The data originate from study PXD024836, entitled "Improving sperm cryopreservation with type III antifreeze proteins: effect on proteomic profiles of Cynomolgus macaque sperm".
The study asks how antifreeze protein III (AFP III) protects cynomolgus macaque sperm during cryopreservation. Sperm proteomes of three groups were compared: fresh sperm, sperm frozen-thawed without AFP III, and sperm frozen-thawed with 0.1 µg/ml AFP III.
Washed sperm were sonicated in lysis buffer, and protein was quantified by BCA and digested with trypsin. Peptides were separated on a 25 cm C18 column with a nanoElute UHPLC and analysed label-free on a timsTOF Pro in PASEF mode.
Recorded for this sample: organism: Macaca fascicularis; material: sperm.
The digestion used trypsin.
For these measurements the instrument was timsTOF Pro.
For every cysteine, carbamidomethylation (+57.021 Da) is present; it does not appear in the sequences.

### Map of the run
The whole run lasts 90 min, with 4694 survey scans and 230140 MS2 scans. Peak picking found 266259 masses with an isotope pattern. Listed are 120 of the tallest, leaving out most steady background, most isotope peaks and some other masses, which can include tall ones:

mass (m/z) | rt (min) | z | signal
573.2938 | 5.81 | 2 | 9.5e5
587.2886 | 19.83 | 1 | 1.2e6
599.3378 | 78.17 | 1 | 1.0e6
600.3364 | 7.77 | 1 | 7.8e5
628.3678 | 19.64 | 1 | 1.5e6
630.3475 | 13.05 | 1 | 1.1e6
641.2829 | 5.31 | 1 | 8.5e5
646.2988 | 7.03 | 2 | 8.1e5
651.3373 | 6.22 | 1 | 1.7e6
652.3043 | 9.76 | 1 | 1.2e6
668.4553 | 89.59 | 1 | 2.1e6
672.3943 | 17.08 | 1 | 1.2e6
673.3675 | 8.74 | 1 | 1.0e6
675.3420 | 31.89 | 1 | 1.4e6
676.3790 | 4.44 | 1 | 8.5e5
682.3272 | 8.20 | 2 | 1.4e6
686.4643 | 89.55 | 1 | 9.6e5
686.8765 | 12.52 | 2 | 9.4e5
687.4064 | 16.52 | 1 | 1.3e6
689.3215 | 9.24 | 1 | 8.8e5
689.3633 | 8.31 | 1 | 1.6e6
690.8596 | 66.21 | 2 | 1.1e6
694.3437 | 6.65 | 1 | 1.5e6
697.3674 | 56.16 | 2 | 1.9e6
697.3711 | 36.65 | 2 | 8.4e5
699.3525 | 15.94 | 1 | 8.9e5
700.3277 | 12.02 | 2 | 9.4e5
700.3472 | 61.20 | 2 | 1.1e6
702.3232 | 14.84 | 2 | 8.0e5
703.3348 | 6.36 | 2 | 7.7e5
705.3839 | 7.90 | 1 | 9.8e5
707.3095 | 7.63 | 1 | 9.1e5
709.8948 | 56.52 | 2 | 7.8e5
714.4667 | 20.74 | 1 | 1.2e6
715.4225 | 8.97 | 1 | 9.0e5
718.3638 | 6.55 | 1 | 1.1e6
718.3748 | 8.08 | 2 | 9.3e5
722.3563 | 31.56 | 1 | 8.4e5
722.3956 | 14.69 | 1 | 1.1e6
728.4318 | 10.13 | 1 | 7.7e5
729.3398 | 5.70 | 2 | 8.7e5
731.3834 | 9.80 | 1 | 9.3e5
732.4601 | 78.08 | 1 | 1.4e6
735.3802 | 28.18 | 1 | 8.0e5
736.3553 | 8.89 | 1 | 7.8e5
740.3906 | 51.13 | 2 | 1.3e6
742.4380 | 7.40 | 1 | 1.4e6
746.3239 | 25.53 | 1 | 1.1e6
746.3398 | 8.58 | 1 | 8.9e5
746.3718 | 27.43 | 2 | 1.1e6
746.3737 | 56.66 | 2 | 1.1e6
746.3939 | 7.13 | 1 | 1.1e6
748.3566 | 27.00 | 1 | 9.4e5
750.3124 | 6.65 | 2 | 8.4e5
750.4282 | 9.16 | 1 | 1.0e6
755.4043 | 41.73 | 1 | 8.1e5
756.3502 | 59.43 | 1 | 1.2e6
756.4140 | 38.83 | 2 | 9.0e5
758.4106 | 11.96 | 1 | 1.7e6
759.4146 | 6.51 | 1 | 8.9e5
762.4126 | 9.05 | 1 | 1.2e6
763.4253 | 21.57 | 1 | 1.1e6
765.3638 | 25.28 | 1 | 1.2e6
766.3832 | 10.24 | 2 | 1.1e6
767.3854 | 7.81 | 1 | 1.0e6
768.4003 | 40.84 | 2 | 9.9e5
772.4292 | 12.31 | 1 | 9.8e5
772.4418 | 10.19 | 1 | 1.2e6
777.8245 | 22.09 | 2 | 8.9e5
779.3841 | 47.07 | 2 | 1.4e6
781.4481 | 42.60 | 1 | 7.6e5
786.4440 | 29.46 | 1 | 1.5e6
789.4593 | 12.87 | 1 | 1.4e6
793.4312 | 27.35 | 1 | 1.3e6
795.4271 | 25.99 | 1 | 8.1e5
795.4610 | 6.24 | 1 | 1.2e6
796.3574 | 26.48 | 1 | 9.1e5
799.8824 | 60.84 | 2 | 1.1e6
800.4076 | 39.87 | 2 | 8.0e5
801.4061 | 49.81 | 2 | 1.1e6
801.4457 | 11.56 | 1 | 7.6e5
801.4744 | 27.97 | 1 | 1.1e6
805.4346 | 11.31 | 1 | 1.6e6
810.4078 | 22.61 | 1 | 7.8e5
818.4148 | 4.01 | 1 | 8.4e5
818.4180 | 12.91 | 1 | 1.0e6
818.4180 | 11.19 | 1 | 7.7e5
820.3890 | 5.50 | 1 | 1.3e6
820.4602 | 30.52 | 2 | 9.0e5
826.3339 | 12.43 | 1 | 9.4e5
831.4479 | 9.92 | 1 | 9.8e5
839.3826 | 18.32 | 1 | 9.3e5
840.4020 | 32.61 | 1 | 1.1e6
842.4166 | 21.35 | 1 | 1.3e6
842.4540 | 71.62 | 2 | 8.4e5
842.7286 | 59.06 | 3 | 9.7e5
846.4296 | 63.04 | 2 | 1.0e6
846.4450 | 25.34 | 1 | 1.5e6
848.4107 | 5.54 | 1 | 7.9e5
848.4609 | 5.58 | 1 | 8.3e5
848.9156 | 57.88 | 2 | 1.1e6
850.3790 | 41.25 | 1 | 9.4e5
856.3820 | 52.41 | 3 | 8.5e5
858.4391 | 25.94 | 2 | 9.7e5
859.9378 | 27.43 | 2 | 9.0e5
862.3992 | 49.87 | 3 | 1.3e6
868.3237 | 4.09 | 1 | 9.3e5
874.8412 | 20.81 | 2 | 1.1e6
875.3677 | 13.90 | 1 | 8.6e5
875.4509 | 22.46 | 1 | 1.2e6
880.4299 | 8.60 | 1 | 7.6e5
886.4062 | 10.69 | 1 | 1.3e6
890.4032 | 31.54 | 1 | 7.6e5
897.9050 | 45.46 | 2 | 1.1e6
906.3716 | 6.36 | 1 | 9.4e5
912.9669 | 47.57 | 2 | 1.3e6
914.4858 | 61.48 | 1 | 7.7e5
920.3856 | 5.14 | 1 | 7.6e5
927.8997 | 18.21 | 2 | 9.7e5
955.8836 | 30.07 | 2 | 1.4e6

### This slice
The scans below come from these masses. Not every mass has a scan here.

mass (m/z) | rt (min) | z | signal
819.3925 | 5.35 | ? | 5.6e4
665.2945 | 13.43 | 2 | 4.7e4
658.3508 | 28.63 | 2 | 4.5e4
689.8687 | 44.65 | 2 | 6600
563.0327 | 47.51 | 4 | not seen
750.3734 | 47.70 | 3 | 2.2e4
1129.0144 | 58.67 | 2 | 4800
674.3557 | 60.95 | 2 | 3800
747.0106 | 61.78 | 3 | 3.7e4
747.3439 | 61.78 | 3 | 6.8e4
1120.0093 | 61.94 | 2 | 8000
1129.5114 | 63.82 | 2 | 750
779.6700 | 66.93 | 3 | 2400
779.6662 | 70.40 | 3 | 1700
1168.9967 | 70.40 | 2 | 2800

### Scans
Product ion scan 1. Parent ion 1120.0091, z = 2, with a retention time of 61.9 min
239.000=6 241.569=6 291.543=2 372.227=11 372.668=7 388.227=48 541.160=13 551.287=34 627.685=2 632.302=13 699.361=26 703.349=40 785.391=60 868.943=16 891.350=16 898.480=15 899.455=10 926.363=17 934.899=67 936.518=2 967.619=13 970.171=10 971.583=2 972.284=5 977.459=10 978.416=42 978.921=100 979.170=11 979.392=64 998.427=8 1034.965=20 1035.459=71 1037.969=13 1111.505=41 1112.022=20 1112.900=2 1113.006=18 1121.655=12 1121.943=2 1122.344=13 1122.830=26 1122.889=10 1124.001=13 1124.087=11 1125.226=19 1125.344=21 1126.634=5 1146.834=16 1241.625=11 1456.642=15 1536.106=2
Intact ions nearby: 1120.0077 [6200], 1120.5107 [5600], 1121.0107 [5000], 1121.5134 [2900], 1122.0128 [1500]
What each peak is: y3 = 388.227, y4 = 551.287, y6 = 785.391, y7 = 898.480, y10 = 1241.625, y16^2 = 934.899, y17^2 = 978.416, y18^2 = 1034.965, b10 = 998.427, b11 = 1111.505
Peptide: AVISPD[-18.0106]GECSIDDLSFYVNR
Probability: 0.15
Lower-ranked matches: AVISPDGECS[-18.0106]IDDLSFYVNR (0.10); AVISPDGE[-18.0106]CSIDDLSFYVNR (0.10); none of these (0.65)
Positional isomers that this scan does not fully resolve.

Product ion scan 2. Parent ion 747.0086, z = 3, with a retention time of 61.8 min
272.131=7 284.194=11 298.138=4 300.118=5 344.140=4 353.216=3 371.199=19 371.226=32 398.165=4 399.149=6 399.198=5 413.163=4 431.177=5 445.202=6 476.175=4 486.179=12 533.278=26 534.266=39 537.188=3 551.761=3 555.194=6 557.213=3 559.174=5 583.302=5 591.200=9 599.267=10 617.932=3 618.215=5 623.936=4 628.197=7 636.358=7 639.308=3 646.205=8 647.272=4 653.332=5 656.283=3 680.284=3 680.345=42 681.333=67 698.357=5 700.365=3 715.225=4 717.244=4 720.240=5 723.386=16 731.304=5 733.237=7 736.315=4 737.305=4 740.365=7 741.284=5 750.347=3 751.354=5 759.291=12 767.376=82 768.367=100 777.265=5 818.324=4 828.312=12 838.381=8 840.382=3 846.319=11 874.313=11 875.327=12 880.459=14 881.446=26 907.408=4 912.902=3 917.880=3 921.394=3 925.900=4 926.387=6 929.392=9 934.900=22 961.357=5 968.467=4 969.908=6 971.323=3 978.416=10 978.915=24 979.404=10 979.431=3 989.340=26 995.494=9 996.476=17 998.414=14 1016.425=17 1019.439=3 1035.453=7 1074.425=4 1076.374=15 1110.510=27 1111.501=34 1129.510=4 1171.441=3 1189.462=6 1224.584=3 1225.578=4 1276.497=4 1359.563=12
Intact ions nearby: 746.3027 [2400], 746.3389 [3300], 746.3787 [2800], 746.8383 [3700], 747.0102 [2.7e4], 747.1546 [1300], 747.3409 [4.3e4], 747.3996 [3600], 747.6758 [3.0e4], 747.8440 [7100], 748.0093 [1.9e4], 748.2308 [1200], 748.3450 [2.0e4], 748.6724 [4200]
What each peak is: none made
Peptide: no peptide assigned

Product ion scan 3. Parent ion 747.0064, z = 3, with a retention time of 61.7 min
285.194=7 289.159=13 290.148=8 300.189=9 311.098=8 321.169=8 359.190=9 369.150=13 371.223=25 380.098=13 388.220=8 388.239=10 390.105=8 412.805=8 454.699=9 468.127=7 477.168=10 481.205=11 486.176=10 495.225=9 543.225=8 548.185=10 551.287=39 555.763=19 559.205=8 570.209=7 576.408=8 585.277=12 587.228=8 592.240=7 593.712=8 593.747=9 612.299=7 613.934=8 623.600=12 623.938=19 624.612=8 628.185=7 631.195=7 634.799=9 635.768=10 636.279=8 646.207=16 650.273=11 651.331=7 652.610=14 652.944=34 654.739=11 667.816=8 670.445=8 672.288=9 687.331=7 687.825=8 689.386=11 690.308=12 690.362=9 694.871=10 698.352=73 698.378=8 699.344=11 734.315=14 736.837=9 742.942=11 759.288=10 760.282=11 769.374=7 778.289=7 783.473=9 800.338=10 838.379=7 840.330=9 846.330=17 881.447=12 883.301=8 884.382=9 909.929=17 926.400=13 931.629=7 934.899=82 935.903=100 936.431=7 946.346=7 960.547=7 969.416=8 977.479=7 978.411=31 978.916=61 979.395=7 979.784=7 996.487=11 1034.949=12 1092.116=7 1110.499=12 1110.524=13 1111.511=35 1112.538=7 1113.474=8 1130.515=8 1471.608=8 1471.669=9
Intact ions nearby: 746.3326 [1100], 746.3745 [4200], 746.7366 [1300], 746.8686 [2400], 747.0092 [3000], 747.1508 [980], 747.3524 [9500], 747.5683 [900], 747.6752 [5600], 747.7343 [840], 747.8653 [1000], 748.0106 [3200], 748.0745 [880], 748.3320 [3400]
What each peak is: y2 = 289.159, y3 = 388.220, y4 = 551.287, y5 = 698.352, y9 = 1110.524, y9^2 = 555.763, y10^2 = 612.299, y13^2 = 800.338, y16^2 = 934.899, y17^2 = 978.411, y17^3 = 652.610, y18^2 = 1034.949, y18^3 = 690.308, b4 = 371.223, b8 = 769.374, y7-NH3 = 881.447, y8-H2O = 977.479, y16-NH3^2 = 926.400, y17-H2O^2 = 969.416, b11-H2O = 1111.511, VIS internal = 300.189, PDGECS internal = 646.207, y17^2 iso1 = 978.916
Peptide: AVISPDGECSIDD[-18.0106]LSFYVNR
Probability: 0.15
Lower-ranked matches: AVISPDGECSIDDLS[-18.0106]FYVNR (0.10); AVISPDGECSID[-18.0106]DLSFYVNR (0.10); none of these (0.65)
Positional isomers that this scan does not fully resolve.

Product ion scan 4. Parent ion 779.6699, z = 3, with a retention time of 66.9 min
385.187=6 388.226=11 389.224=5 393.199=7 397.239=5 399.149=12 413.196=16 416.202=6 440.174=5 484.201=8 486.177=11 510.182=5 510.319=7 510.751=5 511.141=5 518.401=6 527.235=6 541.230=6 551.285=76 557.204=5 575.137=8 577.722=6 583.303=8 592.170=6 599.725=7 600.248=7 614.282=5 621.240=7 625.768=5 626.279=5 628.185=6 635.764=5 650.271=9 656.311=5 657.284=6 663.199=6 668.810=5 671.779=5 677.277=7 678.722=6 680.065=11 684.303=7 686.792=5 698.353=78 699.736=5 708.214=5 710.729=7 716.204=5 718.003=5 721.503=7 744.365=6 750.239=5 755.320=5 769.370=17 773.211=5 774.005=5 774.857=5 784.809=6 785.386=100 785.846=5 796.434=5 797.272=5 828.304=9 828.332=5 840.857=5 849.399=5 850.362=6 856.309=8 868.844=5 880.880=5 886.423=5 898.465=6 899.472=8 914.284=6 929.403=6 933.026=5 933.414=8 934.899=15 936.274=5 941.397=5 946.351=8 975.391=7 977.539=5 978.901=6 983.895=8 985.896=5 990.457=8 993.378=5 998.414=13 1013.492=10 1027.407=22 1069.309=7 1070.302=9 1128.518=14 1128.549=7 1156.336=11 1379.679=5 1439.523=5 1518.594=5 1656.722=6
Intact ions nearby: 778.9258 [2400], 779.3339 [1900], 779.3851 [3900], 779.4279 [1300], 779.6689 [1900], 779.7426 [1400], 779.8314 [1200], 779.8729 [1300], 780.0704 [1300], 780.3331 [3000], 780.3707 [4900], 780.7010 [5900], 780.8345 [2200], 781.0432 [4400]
What each peak is: y3 = 388.226, y4 = 551.285, y5 = 698.353, y6 = 785.386, y6^2 = 393.199, y7 = 898.465, y8 = 1013.492, y9 = 1128.518, y12^2 = 784.809, y16^2 = 983.895, y17^2 = 1027.407, b6 = 583.303, b8 = 769.370, b9 = 929.403, b13 = 1439.523, y14-H3PO4 = 1656.722, y14-H2O^2 = 868.844, y16-H3PO4^2 = 934.899, y16-NH3^2 = 975.391, b10-H3PO4 = 998.414, prec-NH3^3 = 774.005, VISP internal = 397.239, PDGE internal = 399.149, ISPD internal = 413.196, S[+79.9663]IDD internal = 511.141
Peptide: AVISPDGECS[+79.9663]IDDLSFYVNR
Probability: 0.95

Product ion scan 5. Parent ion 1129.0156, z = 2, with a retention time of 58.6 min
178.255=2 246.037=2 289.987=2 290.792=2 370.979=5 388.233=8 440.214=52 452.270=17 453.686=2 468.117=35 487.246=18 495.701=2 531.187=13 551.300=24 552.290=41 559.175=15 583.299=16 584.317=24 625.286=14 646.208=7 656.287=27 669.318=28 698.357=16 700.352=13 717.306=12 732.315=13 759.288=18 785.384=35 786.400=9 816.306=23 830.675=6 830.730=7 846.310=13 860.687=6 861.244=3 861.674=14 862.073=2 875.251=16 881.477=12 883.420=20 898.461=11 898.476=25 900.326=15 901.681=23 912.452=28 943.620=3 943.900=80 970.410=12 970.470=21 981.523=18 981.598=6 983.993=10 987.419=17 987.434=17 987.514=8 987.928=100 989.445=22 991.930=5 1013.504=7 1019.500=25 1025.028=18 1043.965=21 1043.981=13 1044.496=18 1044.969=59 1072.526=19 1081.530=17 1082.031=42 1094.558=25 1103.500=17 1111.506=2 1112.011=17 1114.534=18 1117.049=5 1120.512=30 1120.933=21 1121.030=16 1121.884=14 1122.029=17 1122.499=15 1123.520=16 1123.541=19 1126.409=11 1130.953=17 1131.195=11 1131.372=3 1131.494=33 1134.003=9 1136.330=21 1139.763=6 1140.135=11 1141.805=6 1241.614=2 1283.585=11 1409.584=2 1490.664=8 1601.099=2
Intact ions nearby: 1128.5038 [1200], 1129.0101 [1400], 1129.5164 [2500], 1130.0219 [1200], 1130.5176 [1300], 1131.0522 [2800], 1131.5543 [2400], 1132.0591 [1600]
Against scan 4, the neutral mass is about 79.97 Da lighter. Recurring here: that scan's b6, y3, y5, y6, y7 and y8. Moved by the same mass, divided by the ion's charge: that scan's y16^2 to 943.900, y17^2 to 987.434.
What each peak is: y3 = 388.233, y4 = 551.300, y5 = 698.357, y6 = 785.384, y7 = 898.476, y8 = 1013.504, y10 = 1241.614, y16^2 = 943.900, y17^2 = 987.434, y18^2 = 1043.965, b6 = 583.299, b11-H2O = 1111.506, prec-NH3^2 = 1120.512
Peptide: AVISPDGECSIDDLSFYVNR
Probability: 0.99

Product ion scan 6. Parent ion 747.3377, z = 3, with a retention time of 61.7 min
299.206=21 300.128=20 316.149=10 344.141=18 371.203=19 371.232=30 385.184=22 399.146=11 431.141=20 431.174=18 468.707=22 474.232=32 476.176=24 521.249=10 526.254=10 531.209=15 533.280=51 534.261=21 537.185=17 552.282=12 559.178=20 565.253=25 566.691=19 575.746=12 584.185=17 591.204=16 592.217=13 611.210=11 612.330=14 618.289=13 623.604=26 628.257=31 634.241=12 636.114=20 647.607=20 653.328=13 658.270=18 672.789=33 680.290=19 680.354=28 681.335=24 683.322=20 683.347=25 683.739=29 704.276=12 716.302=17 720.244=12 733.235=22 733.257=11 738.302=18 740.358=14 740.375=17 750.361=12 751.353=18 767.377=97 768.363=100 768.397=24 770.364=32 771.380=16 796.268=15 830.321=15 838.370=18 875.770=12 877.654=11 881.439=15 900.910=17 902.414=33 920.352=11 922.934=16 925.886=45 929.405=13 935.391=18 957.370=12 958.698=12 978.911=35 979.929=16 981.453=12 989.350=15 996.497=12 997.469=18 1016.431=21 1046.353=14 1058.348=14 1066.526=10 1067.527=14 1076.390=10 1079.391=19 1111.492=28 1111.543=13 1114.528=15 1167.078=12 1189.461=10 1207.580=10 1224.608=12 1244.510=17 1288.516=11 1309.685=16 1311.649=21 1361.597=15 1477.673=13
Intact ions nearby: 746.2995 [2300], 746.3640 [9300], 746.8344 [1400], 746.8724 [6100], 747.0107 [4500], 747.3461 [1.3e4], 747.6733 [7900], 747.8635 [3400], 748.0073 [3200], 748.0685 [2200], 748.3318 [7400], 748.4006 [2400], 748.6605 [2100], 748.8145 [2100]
Against scan 5, this peptide measures about 17.03 Da lighter. Shifted by that mass: that scan's y3 to 371.203, y4 to 534.261, y5 to 681.335, y6 to 768.363, y7 to 881.439.
What each peak is: y3 = 371.203, y4 = 534.261, y5 = 681.335, y6 = 768.363, y7 = 881.439, y8 = 996.497, y9 = 1111.492, y10 = 1224.608, y16^2 = 935.391, y17^2 = 978.911, b4 = 371.232, b9 = 929.405, b10 = 1016.431, y6-H2O = 750.361, y10-NH3 = 1207.580, b8-H2O = 751.353
Peptide: AVISPDGECSIDDLSFYVN[-17.0265]R
Probability: 0.70
Lower-ranked matches: none of these (0.30)

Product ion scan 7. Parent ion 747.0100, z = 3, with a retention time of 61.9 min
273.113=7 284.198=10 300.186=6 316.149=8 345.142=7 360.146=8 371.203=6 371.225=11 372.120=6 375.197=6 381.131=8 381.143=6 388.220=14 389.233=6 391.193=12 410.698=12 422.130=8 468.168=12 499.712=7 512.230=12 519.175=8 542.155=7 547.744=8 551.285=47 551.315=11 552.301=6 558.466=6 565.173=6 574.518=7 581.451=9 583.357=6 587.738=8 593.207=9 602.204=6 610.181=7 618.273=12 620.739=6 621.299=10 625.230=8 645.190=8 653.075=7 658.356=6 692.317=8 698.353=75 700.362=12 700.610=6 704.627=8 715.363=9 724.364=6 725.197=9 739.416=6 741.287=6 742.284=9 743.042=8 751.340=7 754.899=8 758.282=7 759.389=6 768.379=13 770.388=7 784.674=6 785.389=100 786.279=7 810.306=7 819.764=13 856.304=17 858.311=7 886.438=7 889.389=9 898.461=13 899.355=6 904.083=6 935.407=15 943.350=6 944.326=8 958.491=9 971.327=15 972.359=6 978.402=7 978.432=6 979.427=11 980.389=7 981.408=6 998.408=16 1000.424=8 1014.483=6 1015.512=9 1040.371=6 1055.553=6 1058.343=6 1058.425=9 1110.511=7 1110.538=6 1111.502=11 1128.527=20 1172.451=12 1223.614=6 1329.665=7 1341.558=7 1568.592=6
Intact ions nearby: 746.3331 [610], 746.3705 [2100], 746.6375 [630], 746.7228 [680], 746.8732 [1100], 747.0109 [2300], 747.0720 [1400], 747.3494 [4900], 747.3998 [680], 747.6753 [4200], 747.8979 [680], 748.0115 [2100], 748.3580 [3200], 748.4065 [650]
What each peak is: y3 = 388.220, y4 = 551.285, y5 = 698.353, y6 = 785.389, y7 = 898.461, y9 = 1128.527, y10^2 = 621.299, y17^2 = 978.432, b3 = 284.198, b4 = 371.225, b10 = 998.408, b11 = 1111.502, b13 = 1341.558, y3-NH3 = 371.203, y6-NH3 = 768.379, y9-H2O = 1110.511, y10-H2O = 1223.614, b10-H2O = 980.389, DLS internal = 316.149
Peptide: AVISPDGECS[-18.0106]IDDLSFYVNR
Probability: 0.15
Lower-ranked matches: AVISPD[-18.0106]GECSIDDLSFYVNR (0.10); AVISPDGE[-18.0106]CSIDDLSFYVNR (0.10); none of these (0.65)
Positional isomers that this scan does not fully resolve.

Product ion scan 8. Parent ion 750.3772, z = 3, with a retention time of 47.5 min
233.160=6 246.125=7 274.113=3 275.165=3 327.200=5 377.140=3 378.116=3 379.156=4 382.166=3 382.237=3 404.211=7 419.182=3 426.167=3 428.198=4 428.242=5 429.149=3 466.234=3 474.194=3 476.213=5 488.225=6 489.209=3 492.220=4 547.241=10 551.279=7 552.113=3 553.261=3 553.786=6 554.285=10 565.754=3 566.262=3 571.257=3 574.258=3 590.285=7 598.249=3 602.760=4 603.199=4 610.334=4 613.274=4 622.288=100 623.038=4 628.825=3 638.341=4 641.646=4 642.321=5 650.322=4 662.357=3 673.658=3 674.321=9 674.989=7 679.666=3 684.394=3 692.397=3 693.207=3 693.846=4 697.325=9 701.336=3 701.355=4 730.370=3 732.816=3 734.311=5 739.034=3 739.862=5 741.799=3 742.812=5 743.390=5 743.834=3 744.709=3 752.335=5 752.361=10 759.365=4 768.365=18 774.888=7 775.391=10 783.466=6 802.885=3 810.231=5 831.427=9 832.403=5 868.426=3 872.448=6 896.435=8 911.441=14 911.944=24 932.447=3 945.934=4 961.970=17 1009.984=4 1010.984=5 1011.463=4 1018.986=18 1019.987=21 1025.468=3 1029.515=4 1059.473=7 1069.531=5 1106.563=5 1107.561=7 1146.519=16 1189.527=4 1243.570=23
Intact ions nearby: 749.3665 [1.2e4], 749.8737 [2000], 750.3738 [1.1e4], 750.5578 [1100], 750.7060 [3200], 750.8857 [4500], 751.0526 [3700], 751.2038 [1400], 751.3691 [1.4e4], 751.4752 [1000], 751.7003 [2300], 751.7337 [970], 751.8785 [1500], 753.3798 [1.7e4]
What each peak is: y2 = 275.165, y3 = 404.211, y4 = 551.279, y6 = 759.365, y7 = 872.448, y9 = 1106.563, y9^2 = 553.786, y10^2 = 610.334, y13^2 = 774.888, y14^2 = 831.427, y15^2 = 911.441, y16^2 = 961.970, y16^3 = 641.646, y17^2 = 1018.986, b3 = 327.200, b4 = 428.242, b6 = 701.355, y12-H2O^2 = 730.370, y17-H2O^2 = 1009.984, b5-NH3 = 571.257, prec-NH3^3 = 744.709, y13^2 iso1 = 775.391, y15^2 iso1 = 911.944
Peptide: LVNTCLAEELPHIHAFEQK
Probability: 0.99

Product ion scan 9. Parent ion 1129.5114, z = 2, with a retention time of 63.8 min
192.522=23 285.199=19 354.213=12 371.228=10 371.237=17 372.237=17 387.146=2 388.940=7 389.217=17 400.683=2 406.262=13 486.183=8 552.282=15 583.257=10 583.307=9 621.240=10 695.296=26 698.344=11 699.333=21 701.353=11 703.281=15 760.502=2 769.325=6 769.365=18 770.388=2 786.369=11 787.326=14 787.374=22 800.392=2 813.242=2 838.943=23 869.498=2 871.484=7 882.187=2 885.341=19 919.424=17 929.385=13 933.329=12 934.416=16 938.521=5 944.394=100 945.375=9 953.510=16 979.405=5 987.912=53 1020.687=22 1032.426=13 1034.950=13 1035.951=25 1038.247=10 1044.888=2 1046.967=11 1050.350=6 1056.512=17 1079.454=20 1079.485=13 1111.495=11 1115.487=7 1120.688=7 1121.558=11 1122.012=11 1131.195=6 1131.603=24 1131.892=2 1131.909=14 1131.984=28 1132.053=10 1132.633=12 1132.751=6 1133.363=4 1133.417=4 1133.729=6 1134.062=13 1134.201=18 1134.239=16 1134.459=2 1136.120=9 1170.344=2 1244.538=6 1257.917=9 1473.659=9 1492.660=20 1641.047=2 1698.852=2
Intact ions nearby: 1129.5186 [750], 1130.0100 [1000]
Compared with scan 5, this peptide measures about 0.99 Da heavier. The peaks in common include that scan's b6. Shifted by that mass, divided by the ion's charge: that scan's y3 to 389.217, y4 to 552.282, y5 to 699.333, y6 to 786.369, y16^2 to 944.394.
What each peak is: y3 = 389.217, y4 = 552.282, y5 = 699.333, y6 = 786.369, y16^2 = 944.394, y17^2 = 987.912, b4 = 371.228, b6 = 583.307, b8 = 769.365, b9 = 929.385, b12 = 1244.538, y17-NH3^2 = 979.405, y18-NH3^2 = 1035.951, b11-H2O = 1111.495
Peptide: AVISPDGECSIDDLSFYVN[+0.9840]R
Probability: 0.55
Lower-ranked matches: AVISPDGECSIDDLSFYVNR[+0.9840] (0.40)
Positional isomers that this scan does not fully resolve.

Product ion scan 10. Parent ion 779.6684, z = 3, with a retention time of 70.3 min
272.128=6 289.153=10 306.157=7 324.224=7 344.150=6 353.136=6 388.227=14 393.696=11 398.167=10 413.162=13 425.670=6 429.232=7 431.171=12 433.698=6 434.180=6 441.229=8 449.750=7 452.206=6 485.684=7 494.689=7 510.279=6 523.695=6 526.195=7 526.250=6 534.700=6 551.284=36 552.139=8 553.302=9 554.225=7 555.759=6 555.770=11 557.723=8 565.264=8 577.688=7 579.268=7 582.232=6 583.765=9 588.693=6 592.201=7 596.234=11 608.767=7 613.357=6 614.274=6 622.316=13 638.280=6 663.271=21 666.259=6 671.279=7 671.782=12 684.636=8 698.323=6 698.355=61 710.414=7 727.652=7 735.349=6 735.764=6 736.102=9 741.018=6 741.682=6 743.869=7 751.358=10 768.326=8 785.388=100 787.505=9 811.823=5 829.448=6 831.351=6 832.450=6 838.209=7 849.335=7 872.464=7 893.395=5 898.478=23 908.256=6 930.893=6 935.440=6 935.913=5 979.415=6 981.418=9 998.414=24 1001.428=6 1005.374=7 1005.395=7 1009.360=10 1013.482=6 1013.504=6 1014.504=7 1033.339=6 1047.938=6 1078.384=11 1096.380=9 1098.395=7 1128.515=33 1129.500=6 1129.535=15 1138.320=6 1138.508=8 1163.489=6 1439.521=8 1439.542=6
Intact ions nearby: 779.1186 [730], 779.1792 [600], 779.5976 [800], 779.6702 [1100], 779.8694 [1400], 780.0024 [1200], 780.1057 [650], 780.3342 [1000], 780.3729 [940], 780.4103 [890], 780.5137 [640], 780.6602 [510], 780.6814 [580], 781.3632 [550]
Same precursor as scan 4, but 3 min later. A modification may sit on another residue here, which would move the fragments between the two sites. Shared peaks include scan 4's b13, y3, y4, y5, y6, y7, y8 and y9.
What each peak is: y3 = 388.227, y4 = 551.284, y5 = 698.355, y6 = 785.388, y7 = 898.478, y7^2 = 449.750, y8 = 1013.504, y9 = 1128.515, b6 = 663.271, b8 = 849.335, b9 = 1009.360, b10 = 1096.380, b13 = 1439.542, y2-NH3 = 272.128, y7-NH3^2 = 441.229, y9-H2O^2 = 555.770, b7-H3PO4 = 622.316, b8-H3PO4 = 751.358, b10-H3PO4 = 998.414, b10-H2O = 1078.384, SFY internal = 398.167, SIDD internal = 431.171, y8 iso1 = 1014.504
Peptide: AVIS[+79.9663]PDGECSIDDLSFYVNR
Probability: 0.90

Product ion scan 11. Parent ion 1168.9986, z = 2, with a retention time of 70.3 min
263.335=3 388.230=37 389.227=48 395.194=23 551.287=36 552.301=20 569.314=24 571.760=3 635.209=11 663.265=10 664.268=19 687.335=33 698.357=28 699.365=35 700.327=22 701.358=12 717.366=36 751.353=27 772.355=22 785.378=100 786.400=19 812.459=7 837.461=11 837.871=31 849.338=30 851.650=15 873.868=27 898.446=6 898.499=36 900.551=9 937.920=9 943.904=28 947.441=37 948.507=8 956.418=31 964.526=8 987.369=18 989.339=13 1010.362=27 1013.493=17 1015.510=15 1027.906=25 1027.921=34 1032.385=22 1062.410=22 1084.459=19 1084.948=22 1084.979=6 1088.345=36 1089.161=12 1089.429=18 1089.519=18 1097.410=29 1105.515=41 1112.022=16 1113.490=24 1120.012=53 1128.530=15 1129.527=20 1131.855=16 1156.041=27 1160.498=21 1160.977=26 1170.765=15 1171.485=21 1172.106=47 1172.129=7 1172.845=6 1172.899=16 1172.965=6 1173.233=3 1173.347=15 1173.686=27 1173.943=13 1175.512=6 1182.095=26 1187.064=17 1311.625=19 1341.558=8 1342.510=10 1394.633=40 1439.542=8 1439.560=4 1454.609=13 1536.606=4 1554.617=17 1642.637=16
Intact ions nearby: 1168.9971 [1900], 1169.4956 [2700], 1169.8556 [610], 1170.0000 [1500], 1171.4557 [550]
Same neutral mass as scan 10, at another charge and at about the same time. Recurring here: that scan's b8, b13, y3, y4, y5, y6, y8 and y9.
What each peak is: y3 = 388.230, y4 = 551.287, y5 = 698.357, y6 = 785.378, y8 = 1013.493, y9 = 1128.530, y14^2 = 837.871, y16^2 = 943.904, b6 = 663.265, b8 = 849.338, b13 = 1439.542, y11-NH3 = 1311.625, b8-H3PO4 = 751.353, b13-H3PO4 = 1341.558, prec-H3PO4^2 = 1120.012, prec-NH3^2 = 1160.498
Peptide: AVIS[+79.9663]PDGECSIDDLSFYVNR
Probability: 0.80
Lower-ranked matches: none of these (0.20)

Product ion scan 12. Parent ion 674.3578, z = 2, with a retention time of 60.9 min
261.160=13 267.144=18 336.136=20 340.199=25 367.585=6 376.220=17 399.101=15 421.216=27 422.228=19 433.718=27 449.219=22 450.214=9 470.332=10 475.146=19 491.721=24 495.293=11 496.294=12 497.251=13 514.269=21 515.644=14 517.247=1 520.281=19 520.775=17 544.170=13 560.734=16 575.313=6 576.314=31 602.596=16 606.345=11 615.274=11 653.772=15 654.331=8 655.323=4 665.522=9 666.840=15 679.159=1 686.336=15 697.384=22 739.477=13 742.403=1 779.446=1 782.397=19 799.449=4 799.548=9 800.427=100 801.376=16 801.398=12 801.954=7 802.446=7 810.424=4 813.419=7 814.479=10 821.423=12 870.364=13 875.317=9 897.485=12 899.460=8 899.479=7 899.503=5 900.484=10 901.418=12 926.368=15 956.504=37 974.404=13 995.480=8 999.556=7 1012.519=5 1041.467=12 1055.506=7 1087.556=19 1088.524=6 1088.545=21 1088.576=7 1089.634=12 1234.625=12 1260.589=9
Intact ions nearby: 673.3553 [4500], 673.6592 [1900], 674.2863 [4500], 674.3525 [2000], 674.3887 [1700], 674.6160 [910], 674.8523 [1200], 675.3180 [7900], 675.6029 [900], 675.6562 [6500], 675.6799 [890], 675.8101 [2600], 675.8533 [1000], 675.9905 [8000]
What each peak is: y4 = 575.313, y6 = 800.427, y7 = 899.503, y8 = 956.504, y9 = 1087.556, y10 = 1234.625, b2 = 261.160, b4 = 449.219, FMG internal = 336.136
Peptide: IFMGVPQIWEK
Probability: 0.99

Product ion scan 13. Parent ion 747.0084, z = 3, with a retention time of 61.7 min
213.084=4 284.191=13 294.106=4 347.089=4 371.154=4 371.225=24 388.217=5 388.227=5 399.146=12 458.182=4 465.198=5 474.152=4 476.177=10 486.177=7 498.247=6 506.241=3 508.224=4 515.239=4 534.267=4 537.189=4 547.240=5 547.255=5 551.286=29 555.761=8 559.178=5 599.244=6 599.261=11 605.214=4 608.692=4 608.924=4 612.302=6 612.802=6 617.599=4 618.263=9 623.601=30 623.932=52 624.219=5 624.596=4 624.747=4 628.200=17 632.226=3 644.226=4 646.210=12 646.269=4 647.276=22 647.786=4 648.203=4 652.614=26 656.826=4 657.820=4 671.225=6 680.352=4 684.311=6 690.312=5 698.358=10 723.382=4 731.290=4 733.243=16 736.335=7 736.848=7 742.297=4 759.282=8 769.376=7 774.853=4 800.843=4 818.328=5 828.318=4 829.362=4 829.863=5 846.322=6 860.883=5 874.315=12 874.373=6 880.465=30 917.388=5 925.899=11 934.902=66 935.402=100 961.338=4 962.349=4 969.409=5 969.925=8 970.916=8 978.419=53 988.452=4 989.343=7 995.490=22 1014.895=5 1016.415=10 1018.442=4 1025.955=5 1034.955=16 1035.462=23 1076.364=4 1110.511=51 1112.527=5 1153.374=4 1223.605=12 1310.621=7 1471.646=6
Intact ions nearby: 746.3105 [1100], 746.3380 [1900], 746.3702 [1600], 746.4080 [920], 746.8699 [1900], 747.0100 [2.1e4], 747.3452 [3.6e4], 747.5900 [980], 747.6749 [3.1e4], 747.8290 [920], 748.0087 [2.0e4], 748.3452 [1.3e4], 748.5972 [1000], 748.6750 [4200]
Compared with scan 5, this peptide measures about 18.01 Da lighter. Shared peaks include that scan's y3 and y5. Shifted by that mass, divided by the ion's charge: scan 5's y7 to 880.465, y8 to 995.490, y10 to 1223.605, y16^2 to 934.902, y17^2 to 978.419.
What each peak is: y3 = 388.227, y4 = 551.286, y5 = 698.358, y7 = 880.465, y8 = 995.490, y8^2 = 498.247, y9 = 1110.511, y9^2 = 555.761, y10 = 1223.605, y10^2 = 612.302, y11 = 1310.621, y16^2 = 934.902, y17^2 = 978.419, y17^3 = 652.614, y18^2 = 1034.955, y18^3 = 690.312, b3 = 284.191, b4 = 371.225, b8 = 769.376, b10 = 1016.415, y4-NH3 = 534.267, y9-NH3^2 = 547.255, y16-H2O^2 = 925.899, y17-H2O^2 = 969.409, y18-H2O^2 = 1025.955, PDGE internal = 399.146, CSID internal = 476.177, PDGEC internal = 559.178, PDGECS internal = 646.210, y10^2 iso1 = 612.802, y16^2 iso1 = 935.402, y18^2 iso1 = 1035.462
Peptide: AVISPDGECSIDDLS[-18.0106]FYVNR
Probability: 0.85
Lower-ranked matches: none of these (0.15)

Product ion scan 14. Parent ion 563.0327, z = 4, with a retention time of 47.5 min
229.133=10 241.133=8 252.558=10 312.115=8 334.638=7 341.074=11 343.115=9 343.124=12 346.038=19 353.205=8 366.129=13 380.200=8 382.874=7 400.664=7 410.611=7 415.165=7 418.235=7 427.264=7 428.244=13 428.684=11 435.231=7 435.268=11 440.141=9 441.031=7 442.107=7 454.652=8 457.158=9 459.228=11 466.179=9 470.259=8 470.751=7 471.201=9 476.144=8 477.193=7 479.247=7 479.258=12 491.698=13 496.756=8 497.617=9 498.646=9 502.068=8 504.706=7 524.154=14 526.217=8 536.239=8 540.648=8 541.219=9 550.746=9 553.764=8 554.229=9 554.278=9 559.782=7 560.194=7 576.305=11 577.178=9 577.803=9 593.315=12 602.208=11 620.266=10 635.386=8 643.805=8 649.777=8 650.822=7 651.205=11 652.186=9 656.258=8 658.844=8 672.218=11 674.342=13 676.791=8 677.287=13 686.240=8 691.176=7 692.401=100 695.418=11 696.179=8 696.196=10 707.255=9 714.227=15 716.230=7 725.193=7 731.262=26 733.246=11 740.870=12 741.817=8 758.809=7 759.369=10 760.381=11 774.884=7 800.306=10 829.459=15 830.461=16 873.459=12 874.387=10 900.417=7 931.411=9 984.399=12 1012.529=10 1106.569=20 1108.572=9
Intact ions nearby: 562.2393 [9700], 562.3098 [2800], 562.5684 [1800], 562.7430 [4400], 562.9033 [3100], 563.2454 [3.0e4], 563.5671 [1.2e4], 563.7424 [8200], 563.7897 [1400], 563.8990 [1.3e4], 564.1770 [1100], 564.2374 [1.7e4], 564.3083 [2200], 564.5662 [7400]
Same neutral mass as scan 8, in a different charge state and at about the same time. The peaks in common include that scan's b4, y6, y9 and y13^2.
What each peak is: y6 = 759.369, y9 = 1106.569, y13^2 = 774.884, b4 = 428.244
Peptide: LVNTCLAEELPHIHAFEQK
Probability: 0.60
Lower-ranked matches: none of these (0.40)

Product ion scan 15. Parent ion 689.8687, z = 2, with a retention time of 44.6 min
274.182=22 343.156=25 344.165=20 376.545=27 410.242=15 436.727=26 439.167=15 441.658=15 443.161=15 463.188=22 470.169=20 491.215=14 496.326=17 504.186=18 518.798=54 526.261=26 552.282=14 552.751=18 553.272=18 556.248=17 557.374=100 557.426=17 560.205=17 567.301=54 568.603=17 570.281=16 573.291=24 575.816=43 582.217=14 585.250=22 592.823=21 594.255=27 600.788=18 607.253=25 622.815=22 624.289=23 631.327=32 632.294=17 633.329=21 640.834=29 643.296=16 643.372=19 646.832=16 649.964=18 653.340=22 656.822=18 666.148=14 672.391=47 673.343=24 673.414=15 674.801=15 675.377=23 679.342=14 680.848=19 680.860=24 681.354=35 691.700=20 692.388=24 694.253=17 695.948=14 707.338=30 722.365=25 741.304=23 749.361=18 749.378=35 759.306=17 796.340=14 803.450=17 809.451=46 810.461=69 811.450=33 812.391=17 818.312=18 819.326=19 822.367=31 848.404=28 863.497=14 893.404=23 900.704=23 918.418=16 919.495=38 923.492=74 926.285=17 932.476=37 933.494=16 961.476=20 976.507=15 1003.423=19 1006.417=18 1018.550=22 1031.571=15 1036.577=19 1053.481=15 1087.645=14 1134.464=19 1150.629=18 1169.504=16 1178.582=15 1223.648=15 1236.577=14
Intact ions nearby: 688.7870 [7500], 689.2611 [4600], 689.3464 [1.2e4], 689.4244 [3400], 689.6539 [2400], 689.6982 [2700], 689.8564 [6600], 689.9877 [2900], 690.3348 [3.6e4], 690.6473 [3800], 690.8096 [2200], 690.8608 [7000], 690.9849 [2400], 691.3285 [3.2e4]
What each peak is: y2 = 274.182, y5 = 557.374, y6 = 672.391, y7 = 809.451, y8 = 923.492, y9 = 1036.577, y9^2 = 518.798, y10 = 1150.629, y10^2 = 575.816, b3 = 343.156, b5 = 570.281, b6 = 707.338, b7 = 822.367, b8 = 893.404, b10^2 = 553.272, y9-H2O = 1018.550, y10-NH3^2 = 567.301, y11-H2O^2 = 631.327, b5-H2O = 552.282, a6 = 679.342, prec-H2O^2 = 680.860, prec-NH3^2 = 681.354
Peptide: VENLNHDAIVVR
Probability: 0.99

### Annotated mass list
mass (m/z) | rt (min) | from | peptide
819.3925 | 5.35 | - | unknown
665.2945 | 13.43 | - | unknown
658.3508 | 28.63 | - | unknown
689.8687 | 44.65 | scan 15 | VENLNHDAIVVR
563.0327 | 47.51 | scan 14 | LVNTCLAEELPHIHAFEQK (uncertain)
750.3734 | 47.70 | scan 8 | LVNTCLAEELPHIHAFEQK
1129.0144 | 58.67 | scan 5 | AVISPDGECSIDDLSFYVNR
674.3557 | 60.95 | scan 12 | IFMGVPQIWEK
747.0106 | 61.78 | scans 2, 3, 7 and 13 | AVISPDGECSIDDLS[-18.0106]FYVNR
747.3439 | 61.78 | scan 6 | AVISPDGECSIDDLSFYVN[-17.0265]R (uncertain)
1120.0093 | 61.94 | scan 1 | AVISPD[-18.0106]GECSIDDLSFYVNR (only a guess)
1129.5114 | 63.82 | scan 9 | AVISPDGECSIDDLSFYVN[+0.9840]R (site uncertain)
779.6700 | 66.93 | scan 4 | AVISPDGECS[+79.9663]IDDLSFYVNR
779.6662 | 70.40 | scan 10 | AVIS[+79.9663]PDGECSIDDLSFYVNR
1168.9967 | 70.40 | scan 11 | AVIS[+79.9663]PDGECSIDDLSFYVNR (uncertain)